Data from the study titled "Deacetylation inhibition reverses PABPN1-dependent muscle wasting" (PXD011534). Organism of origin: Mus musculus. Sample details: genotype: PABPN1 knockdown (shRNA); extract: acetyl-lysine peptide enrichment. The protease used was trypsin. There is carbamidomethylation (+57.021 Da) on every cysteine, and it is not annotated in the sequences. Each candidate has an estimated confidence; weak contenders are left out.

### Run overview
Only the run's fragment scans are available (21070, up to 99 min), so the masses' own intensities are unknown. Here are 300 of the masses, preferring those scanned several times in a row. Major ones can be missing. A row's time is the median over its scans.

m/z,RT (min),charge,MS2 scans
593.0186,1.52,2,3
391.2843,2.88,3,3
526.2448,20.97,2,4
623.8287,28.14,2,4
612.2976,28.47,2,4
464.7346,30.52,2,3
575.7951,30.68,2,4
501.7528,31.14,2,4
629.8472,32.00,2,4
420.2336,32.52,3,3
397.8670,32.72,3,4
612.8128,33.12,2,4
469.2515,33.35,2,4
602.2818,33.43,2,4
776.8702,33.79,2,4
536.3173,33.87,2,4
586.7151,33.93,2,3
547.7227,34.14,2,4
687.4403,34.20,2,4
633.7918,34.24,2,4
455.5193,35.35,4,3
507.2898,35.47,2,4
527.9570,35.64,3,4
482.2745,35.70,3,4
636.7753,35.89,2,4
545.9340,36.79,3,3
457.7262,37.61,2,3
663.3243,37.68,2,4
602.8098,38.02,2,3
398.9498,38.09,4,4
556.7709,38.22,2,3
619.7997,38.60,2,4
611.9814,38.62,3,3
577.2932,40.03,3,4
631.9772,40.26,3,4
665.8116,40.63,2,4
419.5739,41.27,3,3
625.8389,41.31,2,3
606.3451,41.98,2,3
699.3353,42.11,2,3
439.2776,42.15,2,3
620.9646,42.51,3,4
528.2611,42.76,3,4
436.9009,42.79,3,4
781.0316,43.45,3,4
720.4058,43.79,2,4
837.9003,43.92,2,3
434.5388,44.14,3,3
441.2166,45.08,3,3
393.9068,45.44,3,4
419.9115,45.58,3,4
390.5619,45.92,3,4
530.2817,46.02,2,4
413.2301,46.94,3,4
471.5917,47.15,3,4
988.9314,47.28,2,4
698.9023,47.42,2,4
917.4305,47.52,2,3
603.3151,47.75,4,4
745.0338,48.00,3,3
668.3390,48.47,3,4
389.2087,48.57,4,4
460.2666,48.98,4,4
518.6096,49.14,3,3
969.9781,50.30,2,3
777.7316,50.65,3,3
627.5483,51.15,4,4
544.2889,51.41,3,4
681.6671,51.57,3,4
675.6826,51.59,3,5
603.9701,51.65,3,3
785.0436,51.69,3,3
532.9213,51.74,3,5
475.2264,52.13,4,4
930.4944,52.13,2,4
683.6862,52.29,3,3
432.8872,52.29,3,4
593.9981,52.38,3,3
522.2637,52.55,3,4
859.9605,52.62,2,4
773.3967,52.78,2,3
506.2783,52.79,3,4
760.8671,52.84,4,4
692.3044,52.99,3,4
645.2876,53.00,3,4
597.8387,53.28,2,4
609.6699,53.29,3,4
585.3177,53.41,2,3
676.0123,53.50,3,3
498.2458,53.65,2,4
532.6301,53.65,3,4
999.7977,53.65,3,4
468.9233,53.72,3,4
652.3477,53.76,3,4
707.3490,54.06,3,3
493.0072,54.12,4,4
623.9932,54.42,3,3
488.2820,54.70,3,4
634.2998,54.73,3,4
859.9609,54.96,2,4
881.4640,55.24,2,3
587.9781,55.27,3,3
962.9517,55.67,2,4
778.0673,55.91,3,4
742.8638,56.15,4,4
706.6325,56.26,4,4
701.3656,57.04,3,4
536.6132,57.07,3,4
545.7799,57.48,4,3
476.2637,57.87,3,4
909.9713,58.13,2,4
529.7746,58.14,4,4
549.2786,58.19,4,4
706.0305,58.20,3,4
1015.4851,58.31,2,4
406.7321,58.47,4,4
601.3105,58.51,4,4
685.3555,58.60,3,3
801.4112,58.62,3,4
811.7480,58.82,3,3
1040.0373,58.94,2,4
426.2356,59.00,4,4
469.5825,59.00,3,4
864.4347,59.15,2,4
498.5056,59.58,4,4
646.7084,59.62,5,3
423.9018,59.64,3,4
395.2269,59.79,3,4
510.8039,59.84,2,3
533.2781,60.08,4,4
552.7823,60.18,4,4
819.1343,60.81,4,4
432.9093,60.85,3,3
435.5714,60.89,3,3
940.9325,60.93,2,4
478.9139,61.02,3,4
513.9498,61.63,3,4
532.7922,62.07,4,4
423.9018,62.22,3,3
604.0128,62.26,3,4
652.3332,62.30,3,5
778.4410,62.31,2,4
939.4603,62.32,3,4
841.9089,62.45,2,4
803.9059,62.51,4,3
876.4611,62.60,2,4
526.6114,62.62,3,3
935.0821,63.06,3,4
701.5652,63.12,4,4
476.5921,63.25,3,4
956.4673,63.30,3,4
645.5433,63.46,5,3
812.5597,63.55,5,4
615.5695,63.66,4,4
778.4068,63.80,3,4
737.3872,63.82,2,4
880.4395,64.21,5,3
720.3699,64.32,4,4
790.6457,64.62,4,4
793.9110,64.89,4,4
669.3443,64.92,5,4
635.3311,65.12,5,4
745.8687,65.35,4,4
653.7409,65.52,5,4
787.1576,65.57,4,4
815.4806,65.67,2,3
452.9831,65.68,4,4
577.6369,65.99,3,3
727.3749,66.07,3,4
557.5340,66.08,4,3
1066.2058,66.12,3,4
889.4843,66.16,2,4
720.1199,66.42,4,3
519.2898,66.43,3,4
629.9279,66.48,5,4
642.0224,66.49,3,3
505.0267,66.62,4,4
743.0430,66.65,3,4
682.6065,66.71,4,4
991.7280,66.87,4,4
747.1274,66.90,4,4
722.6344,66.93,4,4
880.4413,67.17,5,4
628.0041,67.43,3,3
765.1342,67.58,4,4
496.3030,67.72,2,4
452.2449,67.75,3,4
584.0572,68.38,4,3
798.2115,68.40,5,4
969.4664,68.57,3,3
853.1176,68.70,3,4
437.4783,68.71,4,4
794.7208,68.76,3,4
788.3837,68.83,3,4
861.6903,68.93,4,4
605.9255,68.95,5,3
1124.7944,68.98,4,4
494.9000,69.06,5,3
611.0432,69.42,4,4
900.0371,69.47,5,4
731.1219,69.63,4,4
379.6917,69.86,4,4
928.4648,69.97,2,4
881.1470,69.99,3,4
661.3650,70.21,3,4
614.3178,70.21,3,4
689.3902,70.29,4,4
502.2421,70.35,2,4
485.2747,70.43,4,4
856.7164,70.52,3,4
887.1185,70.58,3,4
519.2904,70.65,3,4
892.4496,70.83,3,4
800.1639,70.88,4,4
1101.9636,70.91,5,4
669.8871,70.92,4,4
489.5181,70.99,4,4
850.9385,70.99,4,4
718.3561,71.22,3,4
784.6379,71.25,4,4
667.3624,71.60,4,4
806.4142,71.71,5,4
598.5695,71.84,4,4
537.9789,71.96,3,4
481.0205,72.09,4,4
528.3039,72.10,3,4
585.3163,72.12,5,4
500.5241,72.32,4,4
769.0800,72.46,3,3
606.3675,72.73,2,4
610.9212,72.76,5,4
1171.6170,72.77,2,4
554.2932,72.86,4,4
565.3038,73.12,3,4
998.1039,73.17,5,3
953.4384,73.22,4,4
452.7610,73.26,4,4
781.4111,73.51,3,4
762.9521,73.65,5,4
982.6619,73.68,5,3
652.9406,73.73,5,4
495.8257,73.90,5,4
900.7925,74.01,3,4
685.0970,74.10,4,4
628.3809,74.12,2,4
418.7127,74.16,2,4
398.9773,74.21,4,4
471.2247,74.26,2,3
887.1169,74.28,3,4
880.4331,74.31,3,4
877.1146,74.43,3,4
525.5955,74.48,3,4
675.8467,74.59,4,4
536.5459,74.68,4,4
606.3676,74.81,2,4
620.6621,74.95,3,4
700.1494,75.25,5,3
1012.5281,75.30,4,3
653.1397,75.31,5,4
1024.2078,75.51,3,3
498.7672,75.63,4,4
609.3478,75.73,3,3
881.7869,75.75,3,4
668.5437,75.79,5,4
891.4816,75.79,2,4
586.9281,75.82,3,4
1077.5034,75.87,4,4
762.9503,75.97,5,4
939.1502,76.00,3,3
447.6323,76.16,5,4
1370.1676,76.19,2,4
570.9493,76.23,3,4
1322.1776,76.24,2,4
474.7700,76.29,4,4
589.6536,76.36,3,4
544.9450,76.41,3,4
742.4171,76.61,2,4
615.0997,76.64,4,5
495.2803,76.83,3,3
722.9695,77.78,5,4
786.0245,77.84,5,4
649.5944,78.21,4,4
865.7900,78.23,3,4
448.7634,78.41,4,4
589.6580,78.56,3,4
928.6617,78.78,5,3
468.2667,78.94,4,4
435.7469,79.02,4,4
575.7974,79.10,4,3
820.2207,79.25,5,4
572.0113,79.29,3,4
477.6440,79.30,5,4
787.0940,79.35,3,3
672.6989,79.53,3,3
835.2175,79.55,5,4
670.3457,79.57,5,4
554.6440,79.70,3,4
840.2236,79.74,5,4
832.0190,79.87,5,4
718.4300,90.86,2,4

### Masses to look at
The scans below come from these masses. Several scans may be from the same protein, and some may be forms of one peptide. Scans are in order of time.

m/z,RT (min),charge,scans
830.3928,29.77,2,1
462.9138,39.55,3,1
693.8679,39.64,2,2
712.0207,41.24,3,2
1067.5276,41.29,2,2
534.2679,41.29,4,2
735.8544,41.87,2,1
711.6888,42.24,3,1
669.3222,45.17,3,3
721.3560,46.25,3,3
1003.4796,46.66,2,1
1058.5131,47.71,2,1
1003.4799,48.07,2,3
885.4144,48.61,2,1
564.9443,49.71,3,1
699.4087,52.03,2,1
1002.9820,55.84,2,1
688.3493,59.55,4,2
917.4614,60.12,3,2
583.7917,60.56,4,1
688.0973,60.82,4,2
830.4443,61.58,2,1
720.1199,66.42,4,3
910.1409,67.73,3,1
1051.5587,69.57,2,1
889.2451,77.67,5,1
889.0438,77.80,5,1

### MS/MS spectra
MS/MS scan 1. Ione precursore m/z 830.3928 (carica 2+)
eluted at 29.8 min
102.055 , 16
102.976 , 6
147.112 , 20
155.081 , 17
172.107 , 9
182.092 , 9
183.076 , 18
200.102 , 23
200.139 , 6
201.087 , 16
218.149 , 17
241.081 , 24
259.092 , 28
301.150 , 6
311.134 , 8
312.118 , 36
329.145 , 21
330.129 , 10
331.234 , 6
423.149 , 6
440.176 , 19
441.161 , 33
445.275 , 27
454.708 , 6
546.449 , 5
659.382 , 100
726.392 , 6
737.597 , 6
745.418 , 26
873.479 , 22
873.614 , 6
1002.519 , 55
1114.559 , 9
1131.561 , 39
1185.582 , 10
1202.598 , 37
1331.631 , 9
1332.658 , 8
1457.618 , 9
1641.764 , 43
Shortlist:
* QAEEAEEQSNVNLAK (99%)
Fragment assignments: y1 +K (147.112) | y2 +A (218.149) | y3 +L (331.234) | y4 +N (445.275) | y7 +SNV (745.418) | y8 +Q (873.479) | y9 +E (1002.519) | y10 +E (1131.561) | y11 +A (1202.598) | y12 +E (1331.631) | b2 +QA (200.102) | b3 +E (329.145) | y2-H2O (200.139) | y11-NH3 (1185.582) | b2-H2O (182.092) | b2-NH3 (183.076) | b3-H2O (311.134) | b3-NH3 (312.118) | b4-H2O (440.176) | b4-NH3 (441.161) | a2 (172.107) | a3 (301.150) | AE internal (201.087) | EE-H2O internal (241.081) | EE internal (259.092) | AEE internal (330.129) | imm E (102.055)

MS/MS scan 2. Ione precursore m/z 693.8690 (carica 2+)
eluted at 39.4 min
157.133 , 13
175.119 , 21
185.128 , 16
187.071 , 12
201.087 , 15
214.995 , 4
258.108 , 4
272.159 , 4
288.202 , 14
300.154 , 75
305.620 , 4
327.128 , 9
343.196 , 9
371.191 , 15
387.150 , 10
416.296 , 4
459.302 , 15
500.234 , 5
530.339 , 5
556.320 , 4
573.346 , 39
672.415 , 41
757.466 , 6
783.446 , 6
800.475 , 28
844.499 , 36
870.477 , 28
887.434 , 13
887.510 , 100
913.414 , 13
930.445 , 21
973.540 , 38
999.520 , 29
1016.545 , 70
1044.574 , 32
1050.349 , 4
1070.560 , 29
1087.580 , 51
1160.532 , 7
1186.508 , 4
Shortlist:
* ADIAESQVNK[Carbamyl]LR (90%)
Fragment assignments: y1 +R (175.119) | y2 +L (288.202) | y3 +K[Carbamyl] (459.302) | y4 +N (573.346) | y5 +V (672.415) | y6 +Q (800.475) | y7 +S (887.510) | y8 +E (1016.545) | y9 +A (1087.580) | b2 +AD (187.071) | b3 +I (300.154) | b4 +A (371.191) | b5 +E (500.234) | y4-NH3 (556.320) | y6-NH3 (783.446) | y7-NH3 (870.477) | y8-NH3 (999.520) | y9-NH3 (1070.560) | a3 (272.159) | a4 (343.196) | IA-CO internal (157.133) | IA internal (185.128) | AE internal (201.087)

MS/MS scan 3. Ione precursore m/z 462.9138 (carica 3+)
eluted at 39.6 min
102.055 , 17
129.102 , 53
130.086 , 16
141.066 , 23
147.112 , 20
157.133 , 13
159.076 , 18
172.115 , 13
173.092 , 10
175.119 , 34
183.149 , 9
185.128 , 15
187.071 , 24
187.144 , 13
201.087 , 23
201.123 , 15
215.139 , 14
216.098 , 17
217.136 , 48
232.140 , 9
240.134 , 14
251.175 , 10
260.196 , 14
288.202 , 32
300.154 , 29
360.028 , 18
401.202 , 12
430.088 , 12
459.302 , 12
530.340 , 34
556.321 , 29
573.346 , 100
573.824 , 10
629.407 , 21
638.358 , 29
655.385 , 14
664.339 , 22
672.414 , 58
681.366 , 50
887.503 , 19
The same neutral mass as scan 2, in a different charge state and at about the same time. Shared peaks include that scan's b2, b3, y1, y2, y3, y4, y5 and y7.
Shortlist:
* ADIAESQVNK[Carbamyl]LR (90%)
Fragment assignments: y1 +R (175.119) | y2 +L (288.202) | y3 +K[Carbamyl] (459.302) | y4 +N (573.346) | y5 +V (672.414) | y7 +SQ (887.503) | b2 +AD (187.071) | b3 +I (300.154) | y4-NH3 (556.321) | y5-NH3 (655.385) | a2 (159.076) | IAES internal (401.202) | imm E (102.055)

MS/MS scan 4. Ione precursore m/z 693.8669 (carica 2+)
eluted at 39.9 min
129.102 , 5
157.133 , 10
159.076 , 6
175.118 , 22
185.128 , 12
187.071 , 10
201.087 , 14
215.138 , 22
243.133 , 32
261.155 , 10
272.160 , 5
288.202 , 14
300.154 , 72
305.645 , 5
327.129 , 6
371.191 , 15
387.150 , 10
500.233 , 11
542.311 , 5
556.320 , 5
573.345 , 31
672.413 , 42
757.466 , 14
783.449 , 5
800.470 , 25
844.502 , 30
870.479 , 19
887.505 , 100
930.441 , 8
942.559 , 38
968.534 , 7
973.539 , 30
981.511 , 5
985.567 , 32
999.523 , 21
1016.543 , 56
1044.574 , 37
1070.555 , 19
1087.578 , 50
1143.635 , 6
The same neutral mass as scan 3, at another charge and at about the same time. Recurring here: scan 3's b2, b3, y1, y2, y4, y5 and y7.
Shortlist:
* ADIAESQVNK[Carbamyl]LR (90%)
Fragment assignments: y1 +R (175.118) | y2 +L (288.202) | y4 +NK[Carbamyl] (573.345) | y5 +V (672.413) | y6 +Q (800.470) | y7 +S (887.505) | y8 +E (1016.543) | y9 +A (1087.578) | b2 +AD (187.071) | b3 +I (300.154) | b4 +A (371.191) | b5 +E (500.233) | y4-NH3 (556.320) | y6-NH3 (783.449) | y7-NH3 (870.479) | y8-NH3 (999.523) | y9-NH3 (1070.555) | a2 (159.076) | a3 (272.160) | IA-CO internal (157.133) | IA internal (185.128) | AE internal (201.087)

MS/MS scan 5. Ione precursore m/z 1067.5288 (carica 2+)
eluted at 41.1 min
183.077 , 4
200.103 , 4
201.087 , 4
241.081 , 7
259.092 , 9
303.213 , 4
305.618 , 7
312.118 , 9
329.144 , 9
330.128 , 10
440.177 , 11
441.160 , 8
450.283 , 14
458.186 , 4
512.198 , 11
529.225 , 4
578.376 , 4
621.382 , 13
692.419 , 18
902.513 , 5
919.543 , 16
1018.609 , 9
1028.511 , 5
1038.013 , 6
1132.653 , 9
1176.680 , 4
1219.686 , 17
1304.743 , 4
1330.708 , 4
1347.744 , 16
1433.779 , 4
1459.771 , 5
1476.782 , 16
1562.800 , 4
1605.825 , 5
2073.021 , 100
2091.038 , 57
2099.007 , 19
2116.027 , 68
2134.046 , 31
Relative to scan 1, this peptide measures about 474.27 Da heavier. The peaks in common include scan 1's b2 and b3. Shifted by that mass: that scan's y1 to 621.382 (y4 here), y2 to 692.419 (y5 here), y4 to 919.543 (y7 here), y7 to 1219.686 (y10 here), y8 to 1347.744 (y11 here).
Shortlist:
* QAEEAEEQSNVNLAK[Carbamyl]FRK (90%)
Fragment assignments: y2 +RK (303.213) | y3 +F (450.283) | y4 +K[Carbamyl] (621.382) | y5 +A (692.419) | y7 +NL (919.543) | y8 +V (1018.609) | y9 +N (1132.653) | y10 +S (1219.686) | y11 +Q (1347.744) | y12 +E (1476.782) | y13 +E (1605.825) | b2 +QA (200.103) | b3 +E (329.144) | b4 +E (458.186) | b5 +A (529.225) | y7-NH3 (902.513) | y11-NH3 (1330.708) | y12-NH3 (1459.771) | b2-NH3 (183.077) | b3-NH3 (312.118) | b4-H2O (440.177) | b4-NH3 (441.160) | b5-NH3 (512.198) | p (2134.046) | AEE internal (330.128)

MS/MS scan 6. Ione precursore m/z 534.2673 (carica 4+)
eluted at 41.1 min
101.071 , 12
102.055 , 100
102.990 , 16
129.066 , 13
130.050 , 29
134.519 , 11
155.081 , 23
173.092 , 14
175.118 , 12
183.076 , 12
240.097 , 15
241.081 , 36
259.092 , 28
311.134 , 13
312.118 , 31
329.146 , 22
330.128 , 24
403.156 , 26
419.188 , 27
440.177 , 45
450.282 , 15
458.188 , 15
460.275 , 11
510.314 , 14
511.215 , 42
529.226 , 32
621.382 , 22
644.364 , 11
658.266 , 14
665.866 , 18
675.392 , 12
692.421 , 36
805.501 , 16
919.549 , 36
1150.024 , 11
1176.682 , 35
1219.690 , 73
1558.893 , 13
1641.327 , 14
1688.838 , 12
The same neutral mass as scan 5, in a different charge state and at about the same time. The peaks in common include scan 5's b3, b4, b5, y3, y4, y5, y7 and y10.
Shortlist:
* QAEEAEEQSNVNLAK[Carbamyl]FRK (90%)
Fragment assignments: y3 +FRK (450.282) | y4 +K[Carbamyl] (621.382) | y5 +A (692.421) | y6 +L (805.501) | y7 +N (919.549) | y7 2+ (460.275) | y10 +SNV (1219.690) | b3 +QAE (329.146) | b4 +E (458.188) | b5 +A (529.226) | b6 +E (658.266) | y5-NH3 (675.392) | y11-NH3 2+ (665.866) | b2-NH3 (183.076) | b3-H2O (311.134) | b3-NH3 (312.118) | b4-H2O (440.177) | b5-H2O (511.215) | a1 (101.071) | EE-H2O internal (241.081) | EE internal (259.092) | AEE internal (330.128) | imm E (102.055)

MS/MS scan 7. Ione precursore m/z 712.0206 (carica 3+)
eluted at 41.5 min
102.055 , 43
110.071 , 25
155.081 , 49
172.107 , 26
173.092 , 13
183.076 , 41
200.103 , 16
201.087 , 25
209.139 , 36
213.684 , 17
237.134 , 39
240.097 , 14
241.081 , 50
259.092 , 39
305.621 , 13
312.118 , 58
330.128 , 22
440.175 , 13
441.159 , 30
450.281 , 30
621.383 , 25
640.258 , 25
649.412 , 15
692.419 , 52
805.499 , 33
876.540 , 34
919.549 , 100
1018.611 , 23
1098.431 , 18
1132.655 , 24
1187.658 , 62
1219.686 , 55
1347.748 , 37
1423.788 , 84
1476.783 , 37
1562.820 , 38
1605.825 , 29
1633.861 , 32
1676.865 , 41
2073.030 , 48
Same neutral mass as scan 6, in a different charge state and at about the same time. Recurring here: scan 6's y3, y4, y5, y6, y7 and y10.
Shortlist:
* QAEEAEEQSNVNLAK[Carbamyl]FRK (90%)
Fragment assignments: y3 +FRK (450.281) | y4 +K[Carbamyl] (621.383) | y5 +A (692.419) | y6 +L (805.499) | y7 +N (919.549) | y8 +V (1018.611) | y9 +N (1132.655) | y10 +S (1219.686) | y11 +Q (1347.748) | y12 +E (1476.783) | y13 +E (1605.825) | y14 +A (1676.865) | b2 +QA (200.103) | b2-NH3 (183.076) | b3-NH3 (312.118) | b4-H2O (440.175) | b4-NH3 (441.159) | b6-H2O (640.258) | b10-H2O (1098.431) | a2 (172.107) | AE-CO internal (173.092) | AE internal (201.087) | EE-H2O internal (241.081) | EE internal (259.092) | AEE internal (330.128) | imm E (102.055)

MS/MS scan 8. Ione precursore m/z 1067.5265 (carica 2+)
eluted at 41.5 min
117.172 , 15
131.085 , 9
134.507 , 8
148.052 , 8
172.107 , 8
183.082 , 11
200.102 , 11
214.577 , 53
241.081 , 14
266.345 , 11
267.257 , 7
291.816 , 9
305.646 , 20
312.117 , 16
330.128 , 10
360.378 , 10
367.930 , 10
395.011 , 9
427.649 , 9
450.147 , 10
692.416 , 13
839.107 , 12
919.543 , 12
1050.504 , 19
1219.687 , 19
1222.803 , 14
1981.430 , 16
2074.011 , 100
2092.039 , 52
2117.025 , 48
Shortlist:
* QAEEAEEQSNVNLAK[Carbamyl]FRK (35%)
Fragment assignments: y5 (692.416) | y7 +NL (919.543) | y10 +SNV (1219.687) | b2 +QA (200.102) | b3-NH3 (312.117) | a2 (172.107)

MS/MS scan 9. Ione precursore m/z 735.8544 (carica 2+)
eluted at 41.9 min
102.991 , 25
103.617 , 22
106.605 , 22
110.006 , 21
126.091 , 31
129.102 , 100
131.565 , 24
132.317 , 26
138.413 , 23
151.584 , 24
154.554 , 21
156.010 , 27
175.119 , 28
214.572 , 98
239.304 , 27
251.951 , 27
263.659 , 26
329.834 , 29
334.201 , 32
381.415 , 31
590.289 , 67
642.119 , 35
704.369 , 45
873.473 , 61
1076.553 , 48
Shortlist: no reliable match

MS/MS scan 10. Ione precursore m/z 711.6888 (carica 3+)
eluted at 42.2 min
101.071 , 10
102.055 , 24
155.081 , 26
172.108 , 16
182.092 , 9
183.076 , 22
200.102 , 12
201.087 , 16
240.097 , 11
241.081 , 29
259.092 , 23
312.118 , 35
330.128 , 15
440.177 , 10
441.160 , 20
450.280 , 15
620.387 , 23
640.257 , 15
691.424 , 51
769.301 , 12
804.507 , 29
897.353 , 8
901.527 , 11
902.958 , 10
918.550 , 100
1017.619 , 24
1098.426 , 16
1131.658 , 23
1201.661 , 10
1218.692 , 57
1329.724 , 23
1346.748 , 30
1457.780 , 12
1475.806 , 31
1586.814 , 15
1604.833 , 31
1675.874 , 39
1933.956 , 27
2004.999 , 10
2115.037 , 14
Against scan 7, the neutral mass is about 1.00 Da lighter. The peaks in common include scan 7's b2 and y3. Moved by the same mass: scan 7's y4 to 620.387, y5 to 691.424, y6 to 804.507, y7 to 918.550, y8 to 1017.619.
Shortlist:
* QAEEAEEQSNVNLAK[Acetyl]FRK (99%)
Fragment assignments: y3 +FRK (450.280) | y4 +K[Acetyl] (620.387) | y5 +A (691.424) | y6 +L (804.507) | y7 +N (918.550) | y8 +V (1017.619) | y9 +N (1131.658) | y10 +S (1218.692) | y11 +Q (1346.748) | y12 +E (1475.806) | y13 +E (1604.833) | y14 +A (1675.874) | y15 2+ +E (902.958) | y16 +E (1933.956) | y17 +A (2004.999) | b2 +QA (200.102) | y7-NH3 (901.527) | y10-NH3 (1201.661) | y11-NH3 (1329.724) | y12-H2O (1457.780) | y13-H2O (1586.814) | b2-H2O (182.092) | b2-NH3 (183.076) | b3-NH3 (312.118) | b4-H2O (440.177) | b4-NH3 (441.160) | b6-H2O (640.257) | b7-H2O (769.301) | b8-H2O (897.353) | b10-H2O (1098.426) | a1 (101.071) | a2 (172.108) | AE internal (201.087) | EE-H2O internal (241.081) | EE internal (259.092) | AEE internal (330.128) | imm E (102.055)

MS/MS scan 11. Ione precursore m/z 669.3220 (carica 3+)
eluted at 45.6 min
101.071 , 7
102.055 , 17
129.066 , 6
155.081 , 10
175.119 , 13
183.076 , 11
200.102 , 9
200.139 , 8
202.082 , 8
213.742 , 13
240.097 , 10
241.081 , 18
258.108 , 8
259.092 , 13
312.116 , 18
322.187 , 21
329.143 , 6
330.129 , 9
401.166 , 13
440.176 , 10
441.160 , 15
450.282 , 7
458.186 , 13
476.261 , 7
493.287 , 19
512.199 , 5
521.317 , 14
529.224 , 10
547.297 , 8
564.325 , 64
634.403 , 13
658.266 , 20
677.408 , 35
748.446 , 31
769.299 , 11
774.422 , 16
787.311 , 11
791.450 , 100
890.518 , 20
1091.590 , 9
Compared with scan 7, the neutral mass is about 128.10 Da lighter. Recurring here: scan 7's b2. Moved by the same mass: scan 7's y3 to 322.187 (y2 here), y4 to 493.287 (y3 here), y5 to 564.325 (y4 here), y6 to 677.408 (y5 here), y7 to 791.450 (y6 here).
Shortlist:
* QAEEAEEQSNVNLAK[Carbamyl]FR (90%)
Fragment assignments: y1 +R (175.119) | y2 +F (322.187) | y3 +K[Carbamyl] (493.287) | y4 +A (564.325) | y5 +L (677.408) | y6 +N (791.450) | y7 +V (890.518) | y9 +SN (1091.590) | b2 +QA (200.102) | b3 +E (329.143) | b4 +E (458.186) | b5 +A (529.224) | b6 +E (658.266) | b7 +E (787.311) | y3-NH3 (476.261) | y4-NH3 (547.297) | y6-NH3 (774.422) | b2-NH3 (183.076) | b3-NH3 (312.116) | b4-H2O (440.176) | b4-NH3 (441.160) | b5-NH3 (512.199) | b7-H2O (769.299) | a1 (101.071) | SN internal (202.082) | EQ-H2O internal (240.097) | EE-H2O internal (241.081) | EQ internal (258.108) | EE internal (259.092) | AEE internal (330.129) | AEEA internal (401.166) | imm E (102.055)

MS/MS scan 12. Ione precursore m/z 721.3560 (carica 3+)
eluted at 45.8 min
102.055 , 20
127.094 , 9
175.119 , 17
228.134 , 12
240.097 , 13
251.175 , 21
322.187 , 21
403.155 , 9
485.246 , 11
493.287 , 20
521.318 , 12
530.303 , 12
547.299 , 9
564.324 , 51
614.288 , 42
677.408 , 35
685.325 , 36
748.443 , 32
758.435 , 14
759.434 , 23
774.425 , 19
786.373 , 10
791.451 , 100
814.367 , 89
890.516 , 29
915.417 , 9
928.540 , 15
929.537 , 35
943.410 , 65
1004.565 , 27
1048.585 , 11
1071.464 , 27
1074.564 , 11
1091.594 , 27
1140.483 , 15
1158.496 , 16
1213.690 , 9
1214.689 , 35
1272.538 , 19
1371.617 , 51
Compared with scan 11, this peptide measures about 156.10 Da heavier. Recurring here: scan 11's y1, y2, y3, y4, y5, y6, y7 and y9. Moved by the same mass: that scan's b3 to 485.246 (b4 here), b4 to 614.288 (b5 here), b5 to 685.325 (b6 here), b6 to 814.367 (b7 here), b7 to 943.410 (b8 here).
Shortlist:
* RQAEEAEEQSNVNLAK[Carbamyl]FR (90%)
Fragment assignments: y1 +R (175.119) | y2 +F (322.187) | y3 +K[Carbamyl] (493.287) | y4 +A (564.324) | y5 +L (677.408) | y6 +N (791.451) | y7 +V (890.516) | y8 +N (1004.565) | y9 +S (1091.594) | b4 (485.246) | b5 +E (614.288) | b6 +A (685.325) | b7 +E (814.367) | b8 +E (943.410) | b9 +Q (1071.464) | b10 +S (1158.496) | b11 +N (1272.538) | b12 +V (1371.617) | y4-NH3 (547.299) | y6-NH3 (774.425) | y9-NH3 (1074.564) | b10-H2O (1140.483) | a7 (786.373) | a8 (915.417) | NL internal (228.134) | imm E (102.055)

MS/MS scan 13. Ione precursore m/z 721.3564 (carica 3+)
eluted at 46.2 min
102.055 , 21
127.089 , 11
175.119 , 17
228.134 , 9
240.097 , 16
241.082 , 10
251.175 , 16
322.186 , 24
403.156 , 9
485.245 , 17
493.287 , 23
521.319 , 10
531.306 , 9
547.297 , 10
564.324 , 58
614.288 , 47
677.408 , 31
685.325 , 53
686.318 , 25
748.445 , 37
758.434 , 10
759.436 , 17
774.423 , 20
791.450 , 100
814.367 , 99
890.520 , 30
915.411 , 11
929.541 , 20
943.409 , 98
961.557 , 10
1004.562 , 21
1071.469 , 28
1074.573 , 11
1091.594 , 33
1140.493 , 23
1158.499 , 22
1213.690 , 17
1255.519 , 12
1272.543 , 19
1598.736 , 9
The same precursor as scan 12 and at about the same time. Shared peaks include that scan's y2, y3, y4, y5, y6, y7, y8 and y9.
Shortlist:
* RQAEEAEEQSNVNLAK[Carbamyl]FR (90%)
Fragment assignments: y1 +R (175.119) | y2 +F (322.186) | y3 +K[Carbamyl] (493.287) | y4 +A (564.324) | y5 +L (677.408) | y6 +N (791.450) | y7 +V (890.520) | y8 +N (1004.562) | y9 +S (1091.594) | b4 (485.245) | b5 +E (614.288) | b6 +A (685.325) | b7 +E (814.367) | b8 +E (943.409) | b9 +Q (1071.469) | b10 +S (1158.499) | b11 +N (1272.543) | b14 +VNL (1598.736) | y4-NH3 (547.297) | y6-NH3 (774.423) | y9-NH3 (1074.573) | b10-H2O (1140.493) | b11-NH3 (1255.519) | a8 (915.411) | NL internal (228.134) | imm E (102.055)

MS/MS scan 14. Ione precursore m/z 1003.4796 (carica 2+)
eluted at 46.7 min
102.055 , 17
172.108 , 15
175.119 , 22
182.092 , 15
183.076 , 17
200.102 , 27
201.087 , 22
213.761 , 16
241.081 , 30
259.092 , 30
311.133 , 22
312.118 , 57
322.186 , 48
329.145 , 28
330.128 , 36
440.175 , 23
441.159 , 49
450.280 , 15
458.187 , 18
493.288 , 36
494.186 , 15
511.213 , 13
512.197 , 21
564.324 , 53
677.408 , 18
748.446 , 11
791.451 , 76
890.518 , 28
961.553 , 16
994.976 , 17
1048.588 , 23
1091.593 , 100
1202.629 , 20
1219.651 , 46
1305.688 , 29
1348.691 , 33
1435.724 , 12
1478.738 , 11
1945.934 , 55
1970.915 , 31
Same neutral mass as scan 11, at another charge. Shared peaks include scan 11's y1, y2, y3, y4, y5, y6, y7 and y9.
Shortlist:
* QAEEAEEQSNVNLAK[Carbamyl]FR (90%)
Fragment assignments: y1 +R (175.119) | y2 +F (322.186) | y3 +K[Carbamyl] (493.288) | y4 +A (564.324) | y5 +L (677.408) | y6 +N (791.451) | y7 +V (890.518) | y9 +SN (1091.593) | y10 +Q (1219.651) | y11 +E (1348.691) | b2 +QA (200.102) | b3 +E (329.145) | b4 +E (458.187) | y10-NH3 (1202.629) | b2-H2O (182.092) | b2-NH3 (183.076) | b3-H2O (311.133) | b3-NH3 (312.118) | b4-H2O (440.175) | b4-NH3 (441.159) | b5-H2O (511.213) | b5-NH3 (512.197) | a2 (172.108) | p-NH3 2+ (994.976) | AE internal (201.087) | EE-H2O internal (241.081) | EE internal (259.092) | AEE internal (330.128) | imm E (102.055)

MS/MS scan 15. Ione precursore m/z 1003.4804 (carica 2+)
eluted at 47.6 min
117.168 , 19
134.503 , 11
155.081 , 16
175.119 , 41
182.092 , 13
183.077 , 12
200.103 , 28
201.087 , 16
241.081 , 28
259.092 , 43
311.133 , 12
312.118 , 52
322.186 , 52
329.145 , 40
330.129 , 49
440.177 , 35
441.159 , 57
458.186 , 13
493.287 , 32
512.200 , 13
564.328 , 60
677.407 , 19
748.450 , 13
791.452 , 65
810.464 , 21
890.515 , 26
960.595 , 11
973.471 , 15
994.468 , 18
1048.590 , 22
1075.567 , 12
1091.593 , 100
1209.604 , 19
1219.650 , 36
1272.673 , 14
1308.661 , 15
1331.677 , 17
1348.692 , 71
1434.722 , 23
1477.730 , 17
The same precursor as scan 14. The peaks in common include that scan's y3, y4, y5, y6, y7, y9, y10 and y11.
Shortlist:
* QAEEAEEQSNVNLAK[Carbamyl]FR (90%)
Fragment assignments: y1 +R (175.119) | y2 +F (322.186) | y3 +K[Carbamyl] (493.287) | y4 +A (564.328) | y5 +L (677.407) | y6 +N (791.452) | y7 +V (890.515) | y9 +SN (1091.593) | y10 +Q (1219.650) | y11 +E (1348.692) | y12 +E (1477.730) | b2 +QA (200.103) | b3 +E (329.145) | b4 +E (458.186) | y11-NH3 (1331.677) | b2-H2O (182.092) | b2-NH3 (183.077) | b3-H2O (311.133) | b3-NH3 (312.118) | b4-H2O (440.177) | b4-NH3 (441.159) | b5-NH3 (512.200) | p-H2O 2+ (994.468) | AE internal (201.087) | EE-H2O internal (241.081) | EE internal (259.092) | AEE internal (330.129)

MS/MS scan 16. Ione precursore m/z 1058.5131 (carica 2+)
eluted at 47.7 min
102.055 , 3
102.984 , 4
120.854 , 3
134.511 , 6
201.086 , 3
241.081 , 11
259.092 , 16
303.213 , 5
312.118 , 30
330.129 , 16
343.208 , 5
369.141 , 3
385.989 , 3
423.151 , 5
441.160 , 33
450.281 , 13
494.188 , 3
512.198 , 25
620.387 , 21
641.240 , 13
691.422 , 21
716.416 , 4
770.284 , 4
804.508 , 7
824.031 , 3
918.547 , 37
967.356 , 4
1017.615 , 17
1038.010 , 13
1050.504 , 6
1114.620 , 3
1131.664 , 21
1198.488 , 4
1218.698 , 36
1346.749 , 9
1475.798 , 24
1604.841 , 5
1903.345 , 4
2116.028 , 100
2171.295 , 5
Relative to scan 10, the neutral mass is about 17.03 Da lighter. Shared peaks include scan 10's y6, y7, y8, y9, y10, y11, y12 and y13.
Shortlist:
* [Gln->pyro-Glu]-QAEEAEEQSNVNLAK[Acetyl]FRK (99%)
Fragment assignments: y2 +RK (303.213) | y3 +F (450.281) | y4 +K[Acetyl] (620.387) | y5 +A (691.422) | y6 +L (804.508) | y7 +N (918.547) | y8 +V (1017.615) | y9 +N (1131.664) | y10 +S (1218.698) | y11 +Q (1346.749) | y12 +E (1475.798) | y13 +E (1604.841) | b3 +[Gln->pyro-Glu]-QAE (312.118) | b4 +E (441.160) | b5 +A (512.198) | b6 +E (641.240) | b7 +E (770.284) | b11 (1198.488) | y9-NH3 (1114.620) | b4-H2O (423.151) | b5-H2O (494.188) | b9-H2O (967.356) | p (2116.028) | AE internal (201.086) | EE-H2O internal (241.081) | EE internal (259.092) | AEE internal (330.129) | imm E (102.055)

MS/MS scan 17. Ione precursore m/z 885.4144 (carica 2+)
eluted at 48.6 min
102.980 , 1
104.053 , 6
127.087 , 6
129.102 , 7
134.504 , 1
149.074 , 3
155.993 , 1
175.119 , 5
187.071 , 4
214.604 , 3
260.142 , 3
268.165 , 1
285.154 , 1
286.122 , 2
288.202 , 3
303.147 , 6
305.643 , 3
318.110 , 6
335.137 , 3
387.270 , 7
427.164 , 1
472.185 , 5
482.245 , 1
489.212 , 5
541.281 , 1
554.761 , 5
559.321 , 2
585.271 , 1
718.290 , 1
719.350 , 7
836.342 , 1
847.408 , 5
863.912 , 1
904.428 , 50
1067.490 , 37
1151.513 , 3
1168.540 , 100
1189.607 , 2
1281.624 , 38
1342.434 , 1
Shortlist:
* GEMK[Acetyl]ITYGQCGDVLR selected as M+1 (90%)
Fragment assignments: y1 +R (175.119) | y2 +L (288.202) | y3 +V (387.270) | y5 +GD (559.321) | y6 +C (719.350) | y7 +Q (847.408) | y8 +G (904.428) | y9 +Y (1067.490) | y10 +T (1168.540) | y11 +I (1281.624) | b2 +GE (187.071) | b3 +M (318.110) | y10-NH3 (1151.513) | imm M (104.053)

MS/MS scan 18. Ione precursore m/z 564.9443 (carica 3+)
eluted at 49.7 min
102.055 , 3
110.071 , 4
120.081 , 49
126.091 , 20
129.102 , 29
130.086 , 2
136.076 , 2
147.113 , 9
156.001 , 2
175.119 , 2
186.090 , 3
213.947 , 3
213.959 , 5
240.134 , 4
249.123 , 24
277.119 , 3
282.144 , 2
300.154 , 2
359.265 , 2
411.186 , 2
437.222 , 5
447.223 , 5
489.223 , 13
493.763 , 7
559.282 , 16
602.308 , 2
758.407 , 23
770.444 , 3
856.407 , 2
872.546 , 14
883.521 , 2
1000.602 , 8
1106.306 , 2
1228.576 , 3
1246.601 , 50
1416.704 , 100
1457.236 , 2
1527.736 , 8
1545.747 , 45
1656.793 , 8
Shortlist:
* FEK[Acetyl]EMIDRIPCGR (99%)
Fragment assignments: y1 +R (175.119) | y4 +PCG (489.223) | y5 +I (602.308) | y6 +R (758.407) | y7 2+ +D (437.222) | y8 2+ +I (493.763) | y9 2+ +M (559.282) | y10 +E (1246.601) | y11 +K[Acetyl] (1416.704) | y12 +E (1545.747) | b2 +FE (277.119) | b3 +K[Acetyl] (447.223) | y7-NH3 (856.407) | y12-H2O (1527.736) | a2 (249.123) | EK[Acetyl]-H2O internal (282.144) | EK[Acetyl] internal (300.154) | imm E (102.055) | imm F (120.081) | imm K(ac)-NH3 (126.091)

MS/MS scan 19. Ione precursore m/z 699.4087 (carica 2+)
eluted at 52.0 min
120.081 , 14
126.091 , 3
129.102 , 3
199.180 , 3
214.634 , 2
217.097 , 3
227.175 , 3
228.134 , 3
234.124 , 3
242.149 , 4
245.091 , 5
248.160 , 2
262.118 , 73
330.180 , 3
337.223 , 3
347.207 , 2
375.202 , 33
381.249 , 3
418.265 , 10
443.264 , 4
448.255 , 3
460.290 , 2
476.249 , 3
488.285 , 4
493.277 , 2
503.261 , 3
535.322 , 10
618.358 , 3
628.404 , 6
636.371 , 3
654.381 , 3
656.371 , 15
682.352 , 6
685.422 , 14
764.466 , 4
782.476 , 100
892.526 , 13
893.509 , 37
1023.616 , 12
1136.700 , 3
Shortlist:
* FNIIQPGPIK[Acetyl]TK (98%)
Fragment assignments: y2 +TK (248.160) | y3 +K[Acetyl] (418.265) | y5 +PI (628.404) | y6 +G (685.422) | y7 +P (782.476) | y9 +IQ (1023.616) | y10 +I (1136.700) | b2 +FN (262.118) | b3 +I (375.202) | b4 +I (488.285) | y1-H2O (129.102) | y7-H2O (764.466) | y8-H2O (892.526) | y8-NH3 (893.509) | b2-NH3 (245.091) | a2 (234.124) | a3 (347.207) | a4 (460.290) | II-CO internal (199.180) | II internal (227.175) | NI internal (228.134) | IQ internal (242.149) | PIK[Acetyl] internal (381.249) | PGPIK[Acetyl] internal (535.322) | PGPIK[Acetyl]T internal (636.371) | imm F (120.081) | imm K(ac)-NH3 (126.091)

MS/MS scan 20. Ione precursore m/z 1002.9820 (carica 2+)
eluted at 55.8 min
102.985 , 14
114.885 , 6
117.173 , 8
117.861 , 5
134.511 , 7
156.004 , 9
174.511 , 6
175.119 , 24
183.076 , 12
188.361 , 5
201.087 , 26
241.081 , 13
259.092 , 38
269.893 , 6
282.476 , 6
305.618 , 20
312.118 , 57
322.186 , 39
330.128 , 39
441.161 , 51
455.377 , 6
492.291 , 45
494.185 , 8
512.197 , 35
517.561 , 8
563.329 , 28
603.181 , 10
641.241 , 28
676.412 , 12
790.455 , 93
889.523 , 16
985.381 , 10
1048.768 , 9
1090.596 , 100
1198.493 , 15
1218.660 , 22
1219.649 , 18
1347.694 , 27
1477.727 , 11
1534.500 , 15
Relative to scan 10, this peptide measures about 128.10 Da lighter. Moved by the same mass: scan 10's y3 to 322.186 (y2 here), y4 to 492.291 (y3 here), y5 to 563.329 (y4 here), y6 to 676.412 (y5 here), y7 to 790.455 (y6 here).
Shortlist:
* QAEEAEEQSNVNLAK[Acetyl]FR (99%)
Fragment assignments: y1 +R (175.119) | y2 +F (322.186) | y3 +K[Acetyl] (492.291) | y4 +A (563.329) | y5 +L (676.412) | y6 +N (790.455) | y7 +V (889.523) | y9 +SN (1090.596) | y10 +Q (1218.660) | y11 +E (1347.694) | b2-NH3 (183.076) | b3-NH3 (312.118) | b4-NH3 (441.161) | b5-NH3 (512.197) | b6-NH3 (641.241) | b11-NH3 (1198.493) | AE internal (201.087) | EE-H2O internal (241.081) | EE internal (259.092) | AEE internal (330.128)

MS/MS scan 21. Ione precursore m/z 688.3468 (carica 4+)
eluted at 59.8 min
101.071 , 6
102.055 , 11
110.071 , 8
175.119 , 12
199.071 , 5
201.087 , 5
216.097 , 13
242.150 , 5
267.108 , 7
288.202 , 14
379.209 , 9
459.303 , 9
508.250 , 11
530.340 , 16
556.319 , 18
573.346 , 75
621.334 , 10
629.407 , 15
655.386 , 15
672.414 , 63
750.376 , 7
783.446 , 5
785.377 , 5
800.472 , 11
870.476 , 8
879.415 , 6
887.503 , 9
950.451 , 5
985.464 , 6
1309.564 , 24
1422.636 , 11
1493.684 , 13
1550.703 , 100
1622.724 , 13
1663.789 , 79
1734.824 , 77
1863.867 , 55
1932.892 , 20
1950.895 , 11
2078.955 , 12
Shortlist:
* IQHELEEAEERADIAESQVNK[Carbamyl]LR (45%)
* LQHELEEAEERADIAESQVNK[Carbamyl]LR (45%)
Fragment assignments (first sequence): y1 +R (175.119) | y2 +L (288.202) | y3 +K[Carbamyl] (459.303) | y4 +N (573.346) | y5 +V (672.414) | y6 +Q (800.472) | y7 +S (887.503) | b2 +IQ (242.150) | b3 +H (379.209) | b4 +E (508.250) | b5 +L (621.334) | b6 +E (750.376) | b7 +E (879.415) | b8 +A (950.451) | b13 (1550.703) | b14 +I (1663.789) | b15 +A (1734.824) | b16 +E (1863.867) | b17 +S (1950.895) | b18 +Q (2078.955) | y4-NH3 (556.319) | y5-NH3 (655.386) | y6-NH3 (783.446) | y7-NH3 (870.476) | b17-H2O (1932.892) | EA internal (201.087) | SQ internal (216.097) | HE internal (267.108) | imm Q (101.071) | imm E (102.055) | imm H (110.071)

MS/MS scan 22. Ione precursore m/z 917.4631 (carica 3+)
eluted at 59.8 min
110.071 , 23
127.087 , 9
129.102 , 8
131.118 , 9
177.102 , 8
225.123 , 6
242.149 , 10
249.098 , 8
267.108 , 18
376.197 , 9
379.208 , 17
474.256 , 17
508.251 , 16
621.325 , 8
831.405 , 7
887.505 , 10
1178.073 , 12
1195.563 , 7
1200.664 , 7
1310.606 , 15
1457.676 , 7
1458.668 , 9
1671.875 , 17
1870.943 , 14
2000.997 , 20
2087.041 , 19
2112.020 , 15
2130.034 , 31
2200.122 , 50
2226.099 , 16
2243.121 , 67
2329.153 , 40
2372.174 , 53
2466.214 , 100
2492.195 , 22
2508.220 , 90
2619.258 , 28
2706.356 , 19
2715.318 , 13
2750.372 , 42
Shortlist: no peptide assigned

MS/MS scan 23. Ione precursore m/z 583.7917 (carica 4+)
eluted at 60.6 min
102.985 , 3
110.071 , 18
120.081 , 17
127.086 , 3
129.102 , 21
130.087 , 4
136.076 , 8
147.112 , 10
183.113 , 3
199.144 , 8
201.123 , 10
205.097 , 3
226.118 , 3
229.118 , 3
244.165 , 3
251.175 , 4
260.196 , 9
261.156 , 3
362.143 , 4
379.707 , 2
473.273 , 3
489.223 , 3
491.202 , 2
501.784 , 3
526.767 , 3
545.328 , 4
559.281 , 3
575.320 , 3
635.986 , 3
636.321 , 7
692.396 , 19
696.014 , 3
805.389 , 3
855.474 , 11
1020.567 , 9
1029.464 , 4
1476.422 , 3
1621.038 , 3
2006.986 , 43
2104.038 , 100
Shortlist:
* LDPTGRFEK[Acetyl]EMIDRIPCGR (80%)
Fragment assignments: y4 (489.223) | y6 2+ +RI (379.707) | y9 2+ +MID (559.281) | y15 3+ (635.986) | y16 +T (2006.986) | y17 +P (2104.038) | y17 4+ (526.767) | b2 +LD (229.118) | a2 (201.123) | imm F (120.081)

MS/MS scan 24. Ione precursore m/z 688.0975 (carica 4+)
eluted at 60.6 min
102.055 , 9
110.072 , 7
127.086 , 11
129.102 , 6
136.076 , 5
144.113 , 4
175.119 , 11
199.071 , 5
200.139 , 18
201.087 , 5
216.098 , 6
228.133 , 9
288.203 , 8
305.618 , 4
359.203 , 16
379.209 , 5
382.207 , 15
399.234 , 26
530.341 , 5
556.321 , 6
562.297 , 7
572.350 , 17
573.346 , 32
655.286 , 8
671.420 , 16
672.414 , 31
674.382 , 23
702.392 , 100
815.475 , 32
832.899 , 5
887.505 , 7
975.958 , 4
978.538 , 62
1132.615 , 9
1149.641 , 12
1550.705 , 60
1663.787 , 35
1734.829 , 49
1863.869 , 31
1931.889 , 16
Shortlist:
* IQHELEEAEERADIAESQVNK[Acetyl]LR (45%)
* LQHELEEAEERADIAESQVNK[Acetyl]LR (45%)
Fragment assignments (first sequence): y1 +R (175.119) | y2 +L (288.203) | y4 +NK[Acetyl] (572.350) | y5 +V (671.420) | b3 +IQH (379.209) | b13 (1550.705) | b14 +I (1663.787) | b15 +A (1734.829) | b16 +E (1863.869) | b17 2+ +S (975.958) | imm E (102.055) | imm H (110.072)

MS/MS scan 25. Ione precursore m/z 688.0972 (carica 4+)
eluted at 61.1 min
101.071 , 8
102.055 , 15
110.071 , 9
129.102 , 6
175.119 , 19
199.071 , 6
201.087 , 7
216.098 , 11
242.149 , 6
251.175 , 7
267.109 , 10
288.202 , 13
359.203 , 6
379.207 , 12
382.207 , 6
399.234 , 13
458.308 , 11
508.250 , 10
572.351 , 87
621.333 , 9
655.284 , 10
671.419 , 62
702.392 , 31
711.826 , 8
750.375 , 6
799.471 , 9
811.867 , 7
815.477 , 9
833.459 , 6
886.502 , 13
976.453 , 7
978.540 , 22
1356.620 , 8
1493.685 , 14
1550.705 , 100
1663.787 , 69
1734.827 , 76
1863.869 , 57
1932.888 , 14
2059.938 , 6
Shortlist:
* IQHELEEAEERADIAESQVNK[Acetyl]LR (50%)
* LQHELEEAEERADIAESQVNK[Acetyl]LR (50%)
Fragment assignments (first sequence): y1 +R (175.119) | y2 +L (288.202) | y3 +K[Acetyl] (458.308) | y4 +N (572.351) | y5 +V (671.419) | y6 +Q (799.471) | y7 +S (886.502) | b2 +IQ (242.149) | b3 +H (379.207) | b4 +E (508.250) | b5 +L (621.333) | b6 +E (750.375) | b13 (1550.705) | b14 +I (1663.787) | b15 +A (1734.827) | b16 +E (1863.869) | b17-H2O (1932.888) | EA internal (201.087) | SQ internal (216.098) | HE internal (267.109) | imm Q (101.071) | imm E (102.055) | imm H (110.071)

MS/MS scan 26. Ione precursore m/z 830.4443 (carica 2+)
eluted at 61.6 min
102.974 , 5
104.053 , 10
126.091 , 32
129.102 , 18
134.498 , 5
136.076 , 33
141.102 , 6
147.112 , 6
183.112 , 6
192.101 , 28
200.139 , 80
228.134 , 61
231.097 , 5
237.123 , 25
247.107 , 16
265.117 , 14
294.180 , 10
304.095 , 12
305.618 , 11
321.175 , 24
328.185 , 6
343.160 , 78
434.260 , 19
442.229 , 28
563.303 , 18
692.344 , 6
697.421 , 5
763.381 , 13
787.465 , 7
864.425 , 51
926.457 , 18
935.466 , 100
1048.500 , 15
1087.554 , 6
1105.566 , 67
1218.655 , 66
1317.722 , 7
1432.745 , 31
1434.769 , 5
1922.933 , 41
Shortlist:
* NIDVLK[Acetyl]ATAEEISSK (99%)
Fragment assignments: y1 +K (147.112) | y3 +SS (321.175) | y4 +I (434.260) | y5 +E (563.303) | y6 +E (692.344) | y7 +A (763.381) | y8 +T (864.425) | y9 +A (935.466) | y10 +K[Acetyl] (1105.566) | y11 +L (1218.655) | y12 +V (1317.722) | y13 +D (1432.745) | b2 +NI (228.134) | b3 +D (343.160) | b4 +V (442.229) | y1-H2O (129.102) | y10-H2O (1087.554) | a2 (200.139) | IDV internal (328.185) | imm K(ac)-NH3 (126.091)

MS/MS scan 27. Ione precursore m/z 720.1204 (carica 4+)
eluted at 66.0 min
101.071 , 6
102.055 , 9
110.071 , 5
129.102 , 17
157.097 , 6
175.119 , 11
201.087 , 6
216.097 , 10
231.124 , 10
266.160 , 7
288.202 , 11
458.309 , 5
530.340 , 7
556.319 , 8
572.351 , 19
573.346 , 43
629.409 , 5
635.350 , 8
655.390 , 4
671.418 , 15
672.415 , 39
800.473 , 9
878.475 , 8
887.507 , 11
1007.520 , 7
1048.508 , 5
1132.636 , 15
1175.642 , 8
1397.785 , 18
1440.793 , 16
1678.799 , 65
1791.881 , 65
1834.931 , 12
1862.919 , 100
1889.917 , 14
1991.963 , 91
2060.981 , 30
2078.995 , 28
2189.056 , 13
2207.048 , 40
Shortlist:
* KIQHELEEAEERADIAESQVNK[Acetyl]LR (50%)
* KLQHELEEAEERADIAESQVNK[Acetyl]LR (50%)
Fragment assignments (first sequence): y1 +R (175.119) | y2 +L (288.202) | y3 +K[Acetyl] (458.309) | y4 +N (572.351) | y5 +V (671.418) | b7 (878.475) | b8 +E (1007.520) | b14 (1678.799) | b15 +I (1791.881) | b16 +A (1862.919) | b17 +E (1991.963) | b18 +S (2078.995) | b19 +Q (2207.048) | b18-H2O (2060.981) | b19-H2O (2189.056) | a16 (1834.931) | EA internal (201.087) | SQ internal (216.097) | imm Q (101.071) | imm E (102.055) | imm H (110.071)

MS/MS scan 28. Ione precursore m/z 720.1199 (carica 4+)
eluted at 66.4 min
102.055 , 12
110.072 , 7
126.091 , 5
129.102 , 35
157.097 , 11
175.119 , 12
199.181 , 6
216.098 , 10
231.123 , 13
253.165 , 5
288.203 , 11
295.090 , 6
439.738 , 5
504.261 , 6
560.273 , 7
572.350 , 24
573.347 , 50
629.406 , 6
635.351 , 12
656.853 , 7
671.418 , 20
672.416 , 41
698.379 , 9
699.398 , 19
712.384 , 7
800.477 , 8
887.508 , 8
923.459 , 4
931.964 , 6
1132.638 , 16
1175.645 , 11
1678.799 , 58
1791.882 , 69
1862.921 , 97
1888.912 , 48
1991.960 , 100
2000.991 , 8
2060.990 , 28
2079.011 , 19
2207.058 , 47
Shortlist:
* KIQHELEEAEERADIAESQVNK[Acetyl]LR (45%)
* KLQHELEEAEERADIAESQVNK[Acetyl]LR (45%)
Fragment assignments (first sequence): y1 +R (175.119) | y2 +L (288.203) | y4 +NK[Acetyl] (572.350) | y5 +V (671.418) | b7 2+ (439.738) | b8 2+ +E (504.261) | b14 (1678.799) | b14 3+ (560.273) | b15 +I (1791.882) | b16 +A (1862.921) | b16 2+ (931.964) | b17 +E (1991.960) | b18 +S (2079.011) | b19 +Q (2207.058) | b16-NH3 2+ (923.459) | b18-H2O (2060.990) | SQ internal (216.098) | imm E (102.055) | imm H (110.072) | imm K(ac)-NH3 (126.091)

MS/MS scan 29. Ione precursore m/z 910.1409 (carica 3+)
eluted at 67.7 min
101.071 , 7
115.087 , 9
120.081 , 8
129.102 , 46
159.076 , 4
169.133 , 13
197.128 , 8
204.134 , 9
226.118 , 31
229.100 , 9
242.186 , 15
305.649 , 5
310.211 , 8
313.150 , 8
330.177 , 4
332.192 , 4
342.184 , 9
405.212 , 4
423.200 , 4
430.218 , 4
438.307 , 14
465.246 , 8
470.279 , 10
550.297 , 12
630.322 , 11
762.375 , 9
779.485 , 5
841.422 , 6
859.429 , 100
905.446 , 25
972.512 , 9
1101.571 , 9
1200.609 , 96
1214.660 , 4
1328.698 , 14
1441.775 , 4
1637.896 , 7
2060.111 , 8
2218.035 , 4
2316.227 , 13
Shortlist:
* DAPQSK[Acetyl]FFQPVLKPMLPPDAFQGK (90%)
Fragment assignments: y2 +GK (204.134) | y3 +Q (332.192) | y5 +AF (550.297) | y7 +PD (762.375) | y8 +P (859.429) | y8 2+ (430.218) | y9 +L (972.512) | y11 +PM (1200.609) | y12 +K (1328.698) | y13 +L (1441.775) | y15 +PV (1637.896) | y18 +FFQ (2060.111) | y1-H2O (129.102) | y8-H2O (841.422) | a2 (159.076) | PV-CO internal (169.133) | PV internal (197.128) | PQ internal (226.118) | PM internal (229.100) | LK internal (242.186) | PVL internal (310.211) | PQS internal (313.150) | PML internal (342.184) | SK[Acetyl]F internal (405.212) | FFQ internal (423.200) | PVLK internal (438.307) | K[Acetyl]FF internal (465.246) | LKPM internal (470.279) | PQSK[Acetyl]F internal (630.322) | imm Q (101.071) | imm F (120.081)

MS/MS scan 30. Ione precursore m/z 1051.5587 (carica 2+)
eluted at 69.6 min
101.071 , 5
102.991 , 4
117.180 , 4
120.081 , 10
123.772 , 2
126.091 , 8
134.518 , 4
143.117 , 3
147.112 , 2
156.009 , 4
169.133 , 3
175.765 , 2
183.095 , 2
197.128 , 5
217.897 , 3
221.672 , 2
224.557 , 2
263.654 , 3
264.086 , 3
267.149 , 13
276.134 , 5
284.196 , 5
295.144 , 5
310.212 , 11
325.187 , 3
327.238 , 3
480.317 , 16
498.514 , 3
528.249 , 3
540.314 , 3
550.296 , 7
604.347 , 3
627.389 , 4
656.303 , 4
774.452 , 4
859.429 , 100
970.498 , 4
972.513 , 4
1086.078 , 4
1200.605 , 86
Relative to scan 29, this peptide measures about 626.30 Da lighter. Recurring here: that scan's y5, y8, y9 and y11.
Shortlist:
* FFQPVLK[Acetyl]PMLPPDAFQGK (80%)
Fragment assignments: y1 +K (147.112) | y5 (550.296) | y8 +PPD (859.429) | y9 +L (972.513) | y11 +PM (1200.605) | b2 +FF (295.144) | a2 (267.149) | PV-CO internal (169.133) | PV internal (197.128) | FQ internal (276.134) | LK[Acetyl] internal (284.196) | PVL internal (310.212) | QPV internal (325.187) | PVLK[Acetyl] internal (480.317) | PPDAFQ internal (656.303) | imm Q (101.071) | imm F (120.081) | imm K(ac)-NH3 (126.091) | imm K(ac) (143.117)

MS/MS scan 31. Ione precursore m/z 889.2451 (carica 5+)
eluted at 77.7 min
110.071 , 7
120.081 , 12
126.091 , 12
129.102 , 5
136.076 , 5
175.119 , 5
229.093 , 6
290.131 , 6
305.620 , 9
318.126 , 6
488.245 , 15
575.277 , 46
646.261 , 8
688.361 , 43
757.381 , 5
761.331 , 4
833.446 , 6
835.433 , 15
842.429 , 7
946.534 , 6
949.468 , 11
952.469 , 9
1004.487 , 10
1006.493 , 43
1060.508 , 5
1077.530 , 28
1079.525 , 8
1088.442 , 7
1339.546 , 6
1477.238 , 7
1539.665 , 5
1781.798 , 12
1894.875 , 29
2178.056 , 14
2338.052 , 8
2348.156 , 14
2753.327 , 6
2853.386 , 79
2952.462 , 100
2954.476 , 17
Shortlist:
* CDVRDPDMVHNTVLELIK[Acetyl]VAGHPDVVINNAAGNFISPSER selected as M+1 (80%)
Fragment assignments: y1 +R (175.119) | y4 +PSE (488.245) | y5 +S (575.277) | y6 +I (688.361) | y7 +F (835.433) | y8 +N (949.468) | y9 +G (1006.493) | y10 +A (1077.530) | b5 (646.261) | b9 (1088.442) | b11 +HN (1339.546) | b13 +TV (1539.665) | b15 +LE (1781.798) | b16 +L (1894.875) | b17 2+ +I (1004.487) | b18 +K[Acetyl] (2178.056) | b20 +VA (2348.156) | b25 (2853.386) | b26 +V (2952.462) | y10-NH3 (1060.508) | b13-H2O 2+ (761.331) | NN internal (229.093) | imm H (110.071) | imm F (120.081) | imm K(ac)-NH3 (126.091)

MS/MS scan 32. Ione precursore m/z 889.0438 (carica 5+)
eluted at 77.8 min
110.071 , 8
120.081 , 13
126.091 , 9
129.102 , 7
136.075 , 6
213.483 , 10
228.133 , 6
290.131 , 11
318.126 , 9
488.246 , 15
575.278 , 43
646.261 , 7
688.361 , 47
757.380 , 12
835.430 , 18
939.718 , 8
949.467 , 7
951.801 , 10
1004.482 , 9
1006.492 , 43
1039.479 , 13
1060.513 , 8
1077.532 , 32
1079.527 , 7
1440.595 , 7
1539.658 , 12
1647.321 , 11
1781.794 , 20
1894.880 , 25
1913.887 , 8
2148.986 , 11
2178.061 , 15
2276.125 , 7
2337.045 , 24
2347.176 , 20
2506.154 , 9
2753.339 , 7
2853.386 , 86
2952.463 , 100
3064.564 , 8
Shortlist:
* CDVRDPDMVHNTVLELIK[Acetyl]VAGHPDVVINNAAGNFISPSER (90%)
Fragment assignments: y4 (488.246) | y5 +S (575.278) | y6 +I (688.361) | y7 +F (835.430) | y8 +N (949.467) | y9 +G (1006.492) | y10 +A (1077.532) | b5 (646.261) | b12 (1440.595) | b13 +V (1539.658) | b15 +LE (1781.794) | b16 +L (1894.880) | b17 2+ +I (1004.482) | b18 +K[Acetyl] (2178.061) | b25 (2853.386) | b25 3+ (951.801) | b26 +V (2952.463) | b29 2+ +INN (1647.321) | y10-NH3 (1060.513) | IN internal (228.133) | imm H (110.071) | imm F (120.081) | imm K(ac)-NH3 (126.091)

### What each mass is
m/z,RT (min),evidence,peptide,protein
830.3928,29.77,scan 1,QAEEAEEQSNVNLAK,Myh4 (or a close relative)
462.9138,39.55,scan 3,ADIAESQVNK[Carbamyl]LR,Myh4 (or a close relative)
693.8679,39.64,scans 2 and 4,ADIAESQVNK[Carbamyl]LR,Myh4 (or a close relative)
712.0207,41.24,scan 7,QAEEAEEQSNVNLAK[Carbamyl]FRK,Myh4 (or a close relative)
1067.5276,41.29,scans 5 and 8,QAEEAEEQSNVNLAK[Carbamyl]FRK,Myh4 (or a close relative)
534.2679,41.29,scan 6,QAEEAEEQSNVNLAK[Carbamyl]FRK,Myh4 (or a close relative)
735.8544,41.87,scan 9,unassigned,-
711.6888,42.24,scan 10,QAEEAEEQSNVNLAK[Acetyl]FRK,Myh4 (or a close relative)
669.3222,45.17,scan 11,QAEEAEEQSNVNLAK[Carbamyl]FR,Myh4 (or a close relative)
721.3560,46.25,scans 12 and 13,RQAEEAEEQSNVNLAK[Carbamyl]FR,Myh4 (or a close relative)
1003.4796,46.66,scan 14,QAEEAEEQSNVNLAK[Carbamyl]FR,Myh4 (or a close relative)
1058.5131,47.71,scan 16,[Gln->pyro-Glu]-QAEEAEEQSNVNLAK[Acetyl]FRK,Myh4 (or a close relative)
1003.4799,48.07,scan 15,QAEEAEEQSNVNLAK[Carbamyl]FR,Myh4 (or a close relative)
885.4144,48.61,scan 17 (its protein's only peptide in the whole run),GEMK[Acetyl]ITYGQCGDVLR selected as M+1,Myl3 (or a close relative) (rests on one peptide)
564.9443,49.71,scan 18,FEK[Acetyl]EMIDRIPCGR,Decr1
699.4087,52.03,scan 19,FNIIQPGPIK[Acetyl]TK,Decr1
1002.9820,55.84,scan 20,QAEEAEEQSNVNLAK[Acetyl]FR,Myh4 (or a close relative)
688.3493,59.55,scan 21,IQHELEEAEERADIAESQVNK[Carbamyl]LR (I or L uncertain),Myh4 (or a close relative)
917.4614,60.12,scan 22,unassigned,-
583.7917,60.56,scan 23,LDPTGRFEK[Acetyl]EMIDRIPCGR (uncertain),"Decr1, if the peptide is right"
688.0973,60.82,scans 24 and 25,IQHELEEAEERADIAESQVNK[Acetyl]LR (I or L uncertain),Myh4 (or a close relative)
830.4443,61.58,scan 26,NIDVLK[Acetyl]ATAEEISSK,Decr1
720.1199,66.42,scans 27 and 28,KIQHELEEAEERADIAESQVNK[Acetyl]LR (I or L uncertain),Myh4 (or a close relative)
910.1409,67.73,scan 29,DAPQSK[Acetyl]FFQPVLKPMLPPDAFQGK,Decr1
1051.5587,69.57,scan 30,FFQPVLK[Acetyl]PMLPPDAFQGK (uncertain),"Decr1, if the peptide is right"
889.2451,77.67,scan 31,CDVRDPDMVHNTVLELIK[Acetyl]VAGHPDVVINNAAGNFISPSER selected as M+1 (uncertain),"Decr1, if the peptide is right"
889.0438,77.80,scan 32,CDVRDPDMVHNTVLELIK[Acetyl]VAGHPDVVINNAAGNFISPSER,Decr1

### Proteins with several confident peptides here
- Scans 1, 2, 3, 4, 5, 6, 7, 10, 11, 12, 13, 14, 15, 16, 20, 21, 24, 25, 27 and 28: 7 peptides of Myosin-4 (Myh4, Q5SX39). These scans cover residues 1884-1925 of its 1939 residues. Each could also come from a close relative. Scan 8 may belong here too.
- Scans 18, 19, 26, 29 and 32: 5 peptides of 2,4-dienoyl-CoA reductase [(3E)-enoyl-CoA-producing], mitochondrial (Decr1, Q9CQ62). These scans cover residues 37-60, 92-106, 116-155, 235-246 and 258-270 of its 335 residues. Scans 23, 30 and 31 may belong here too.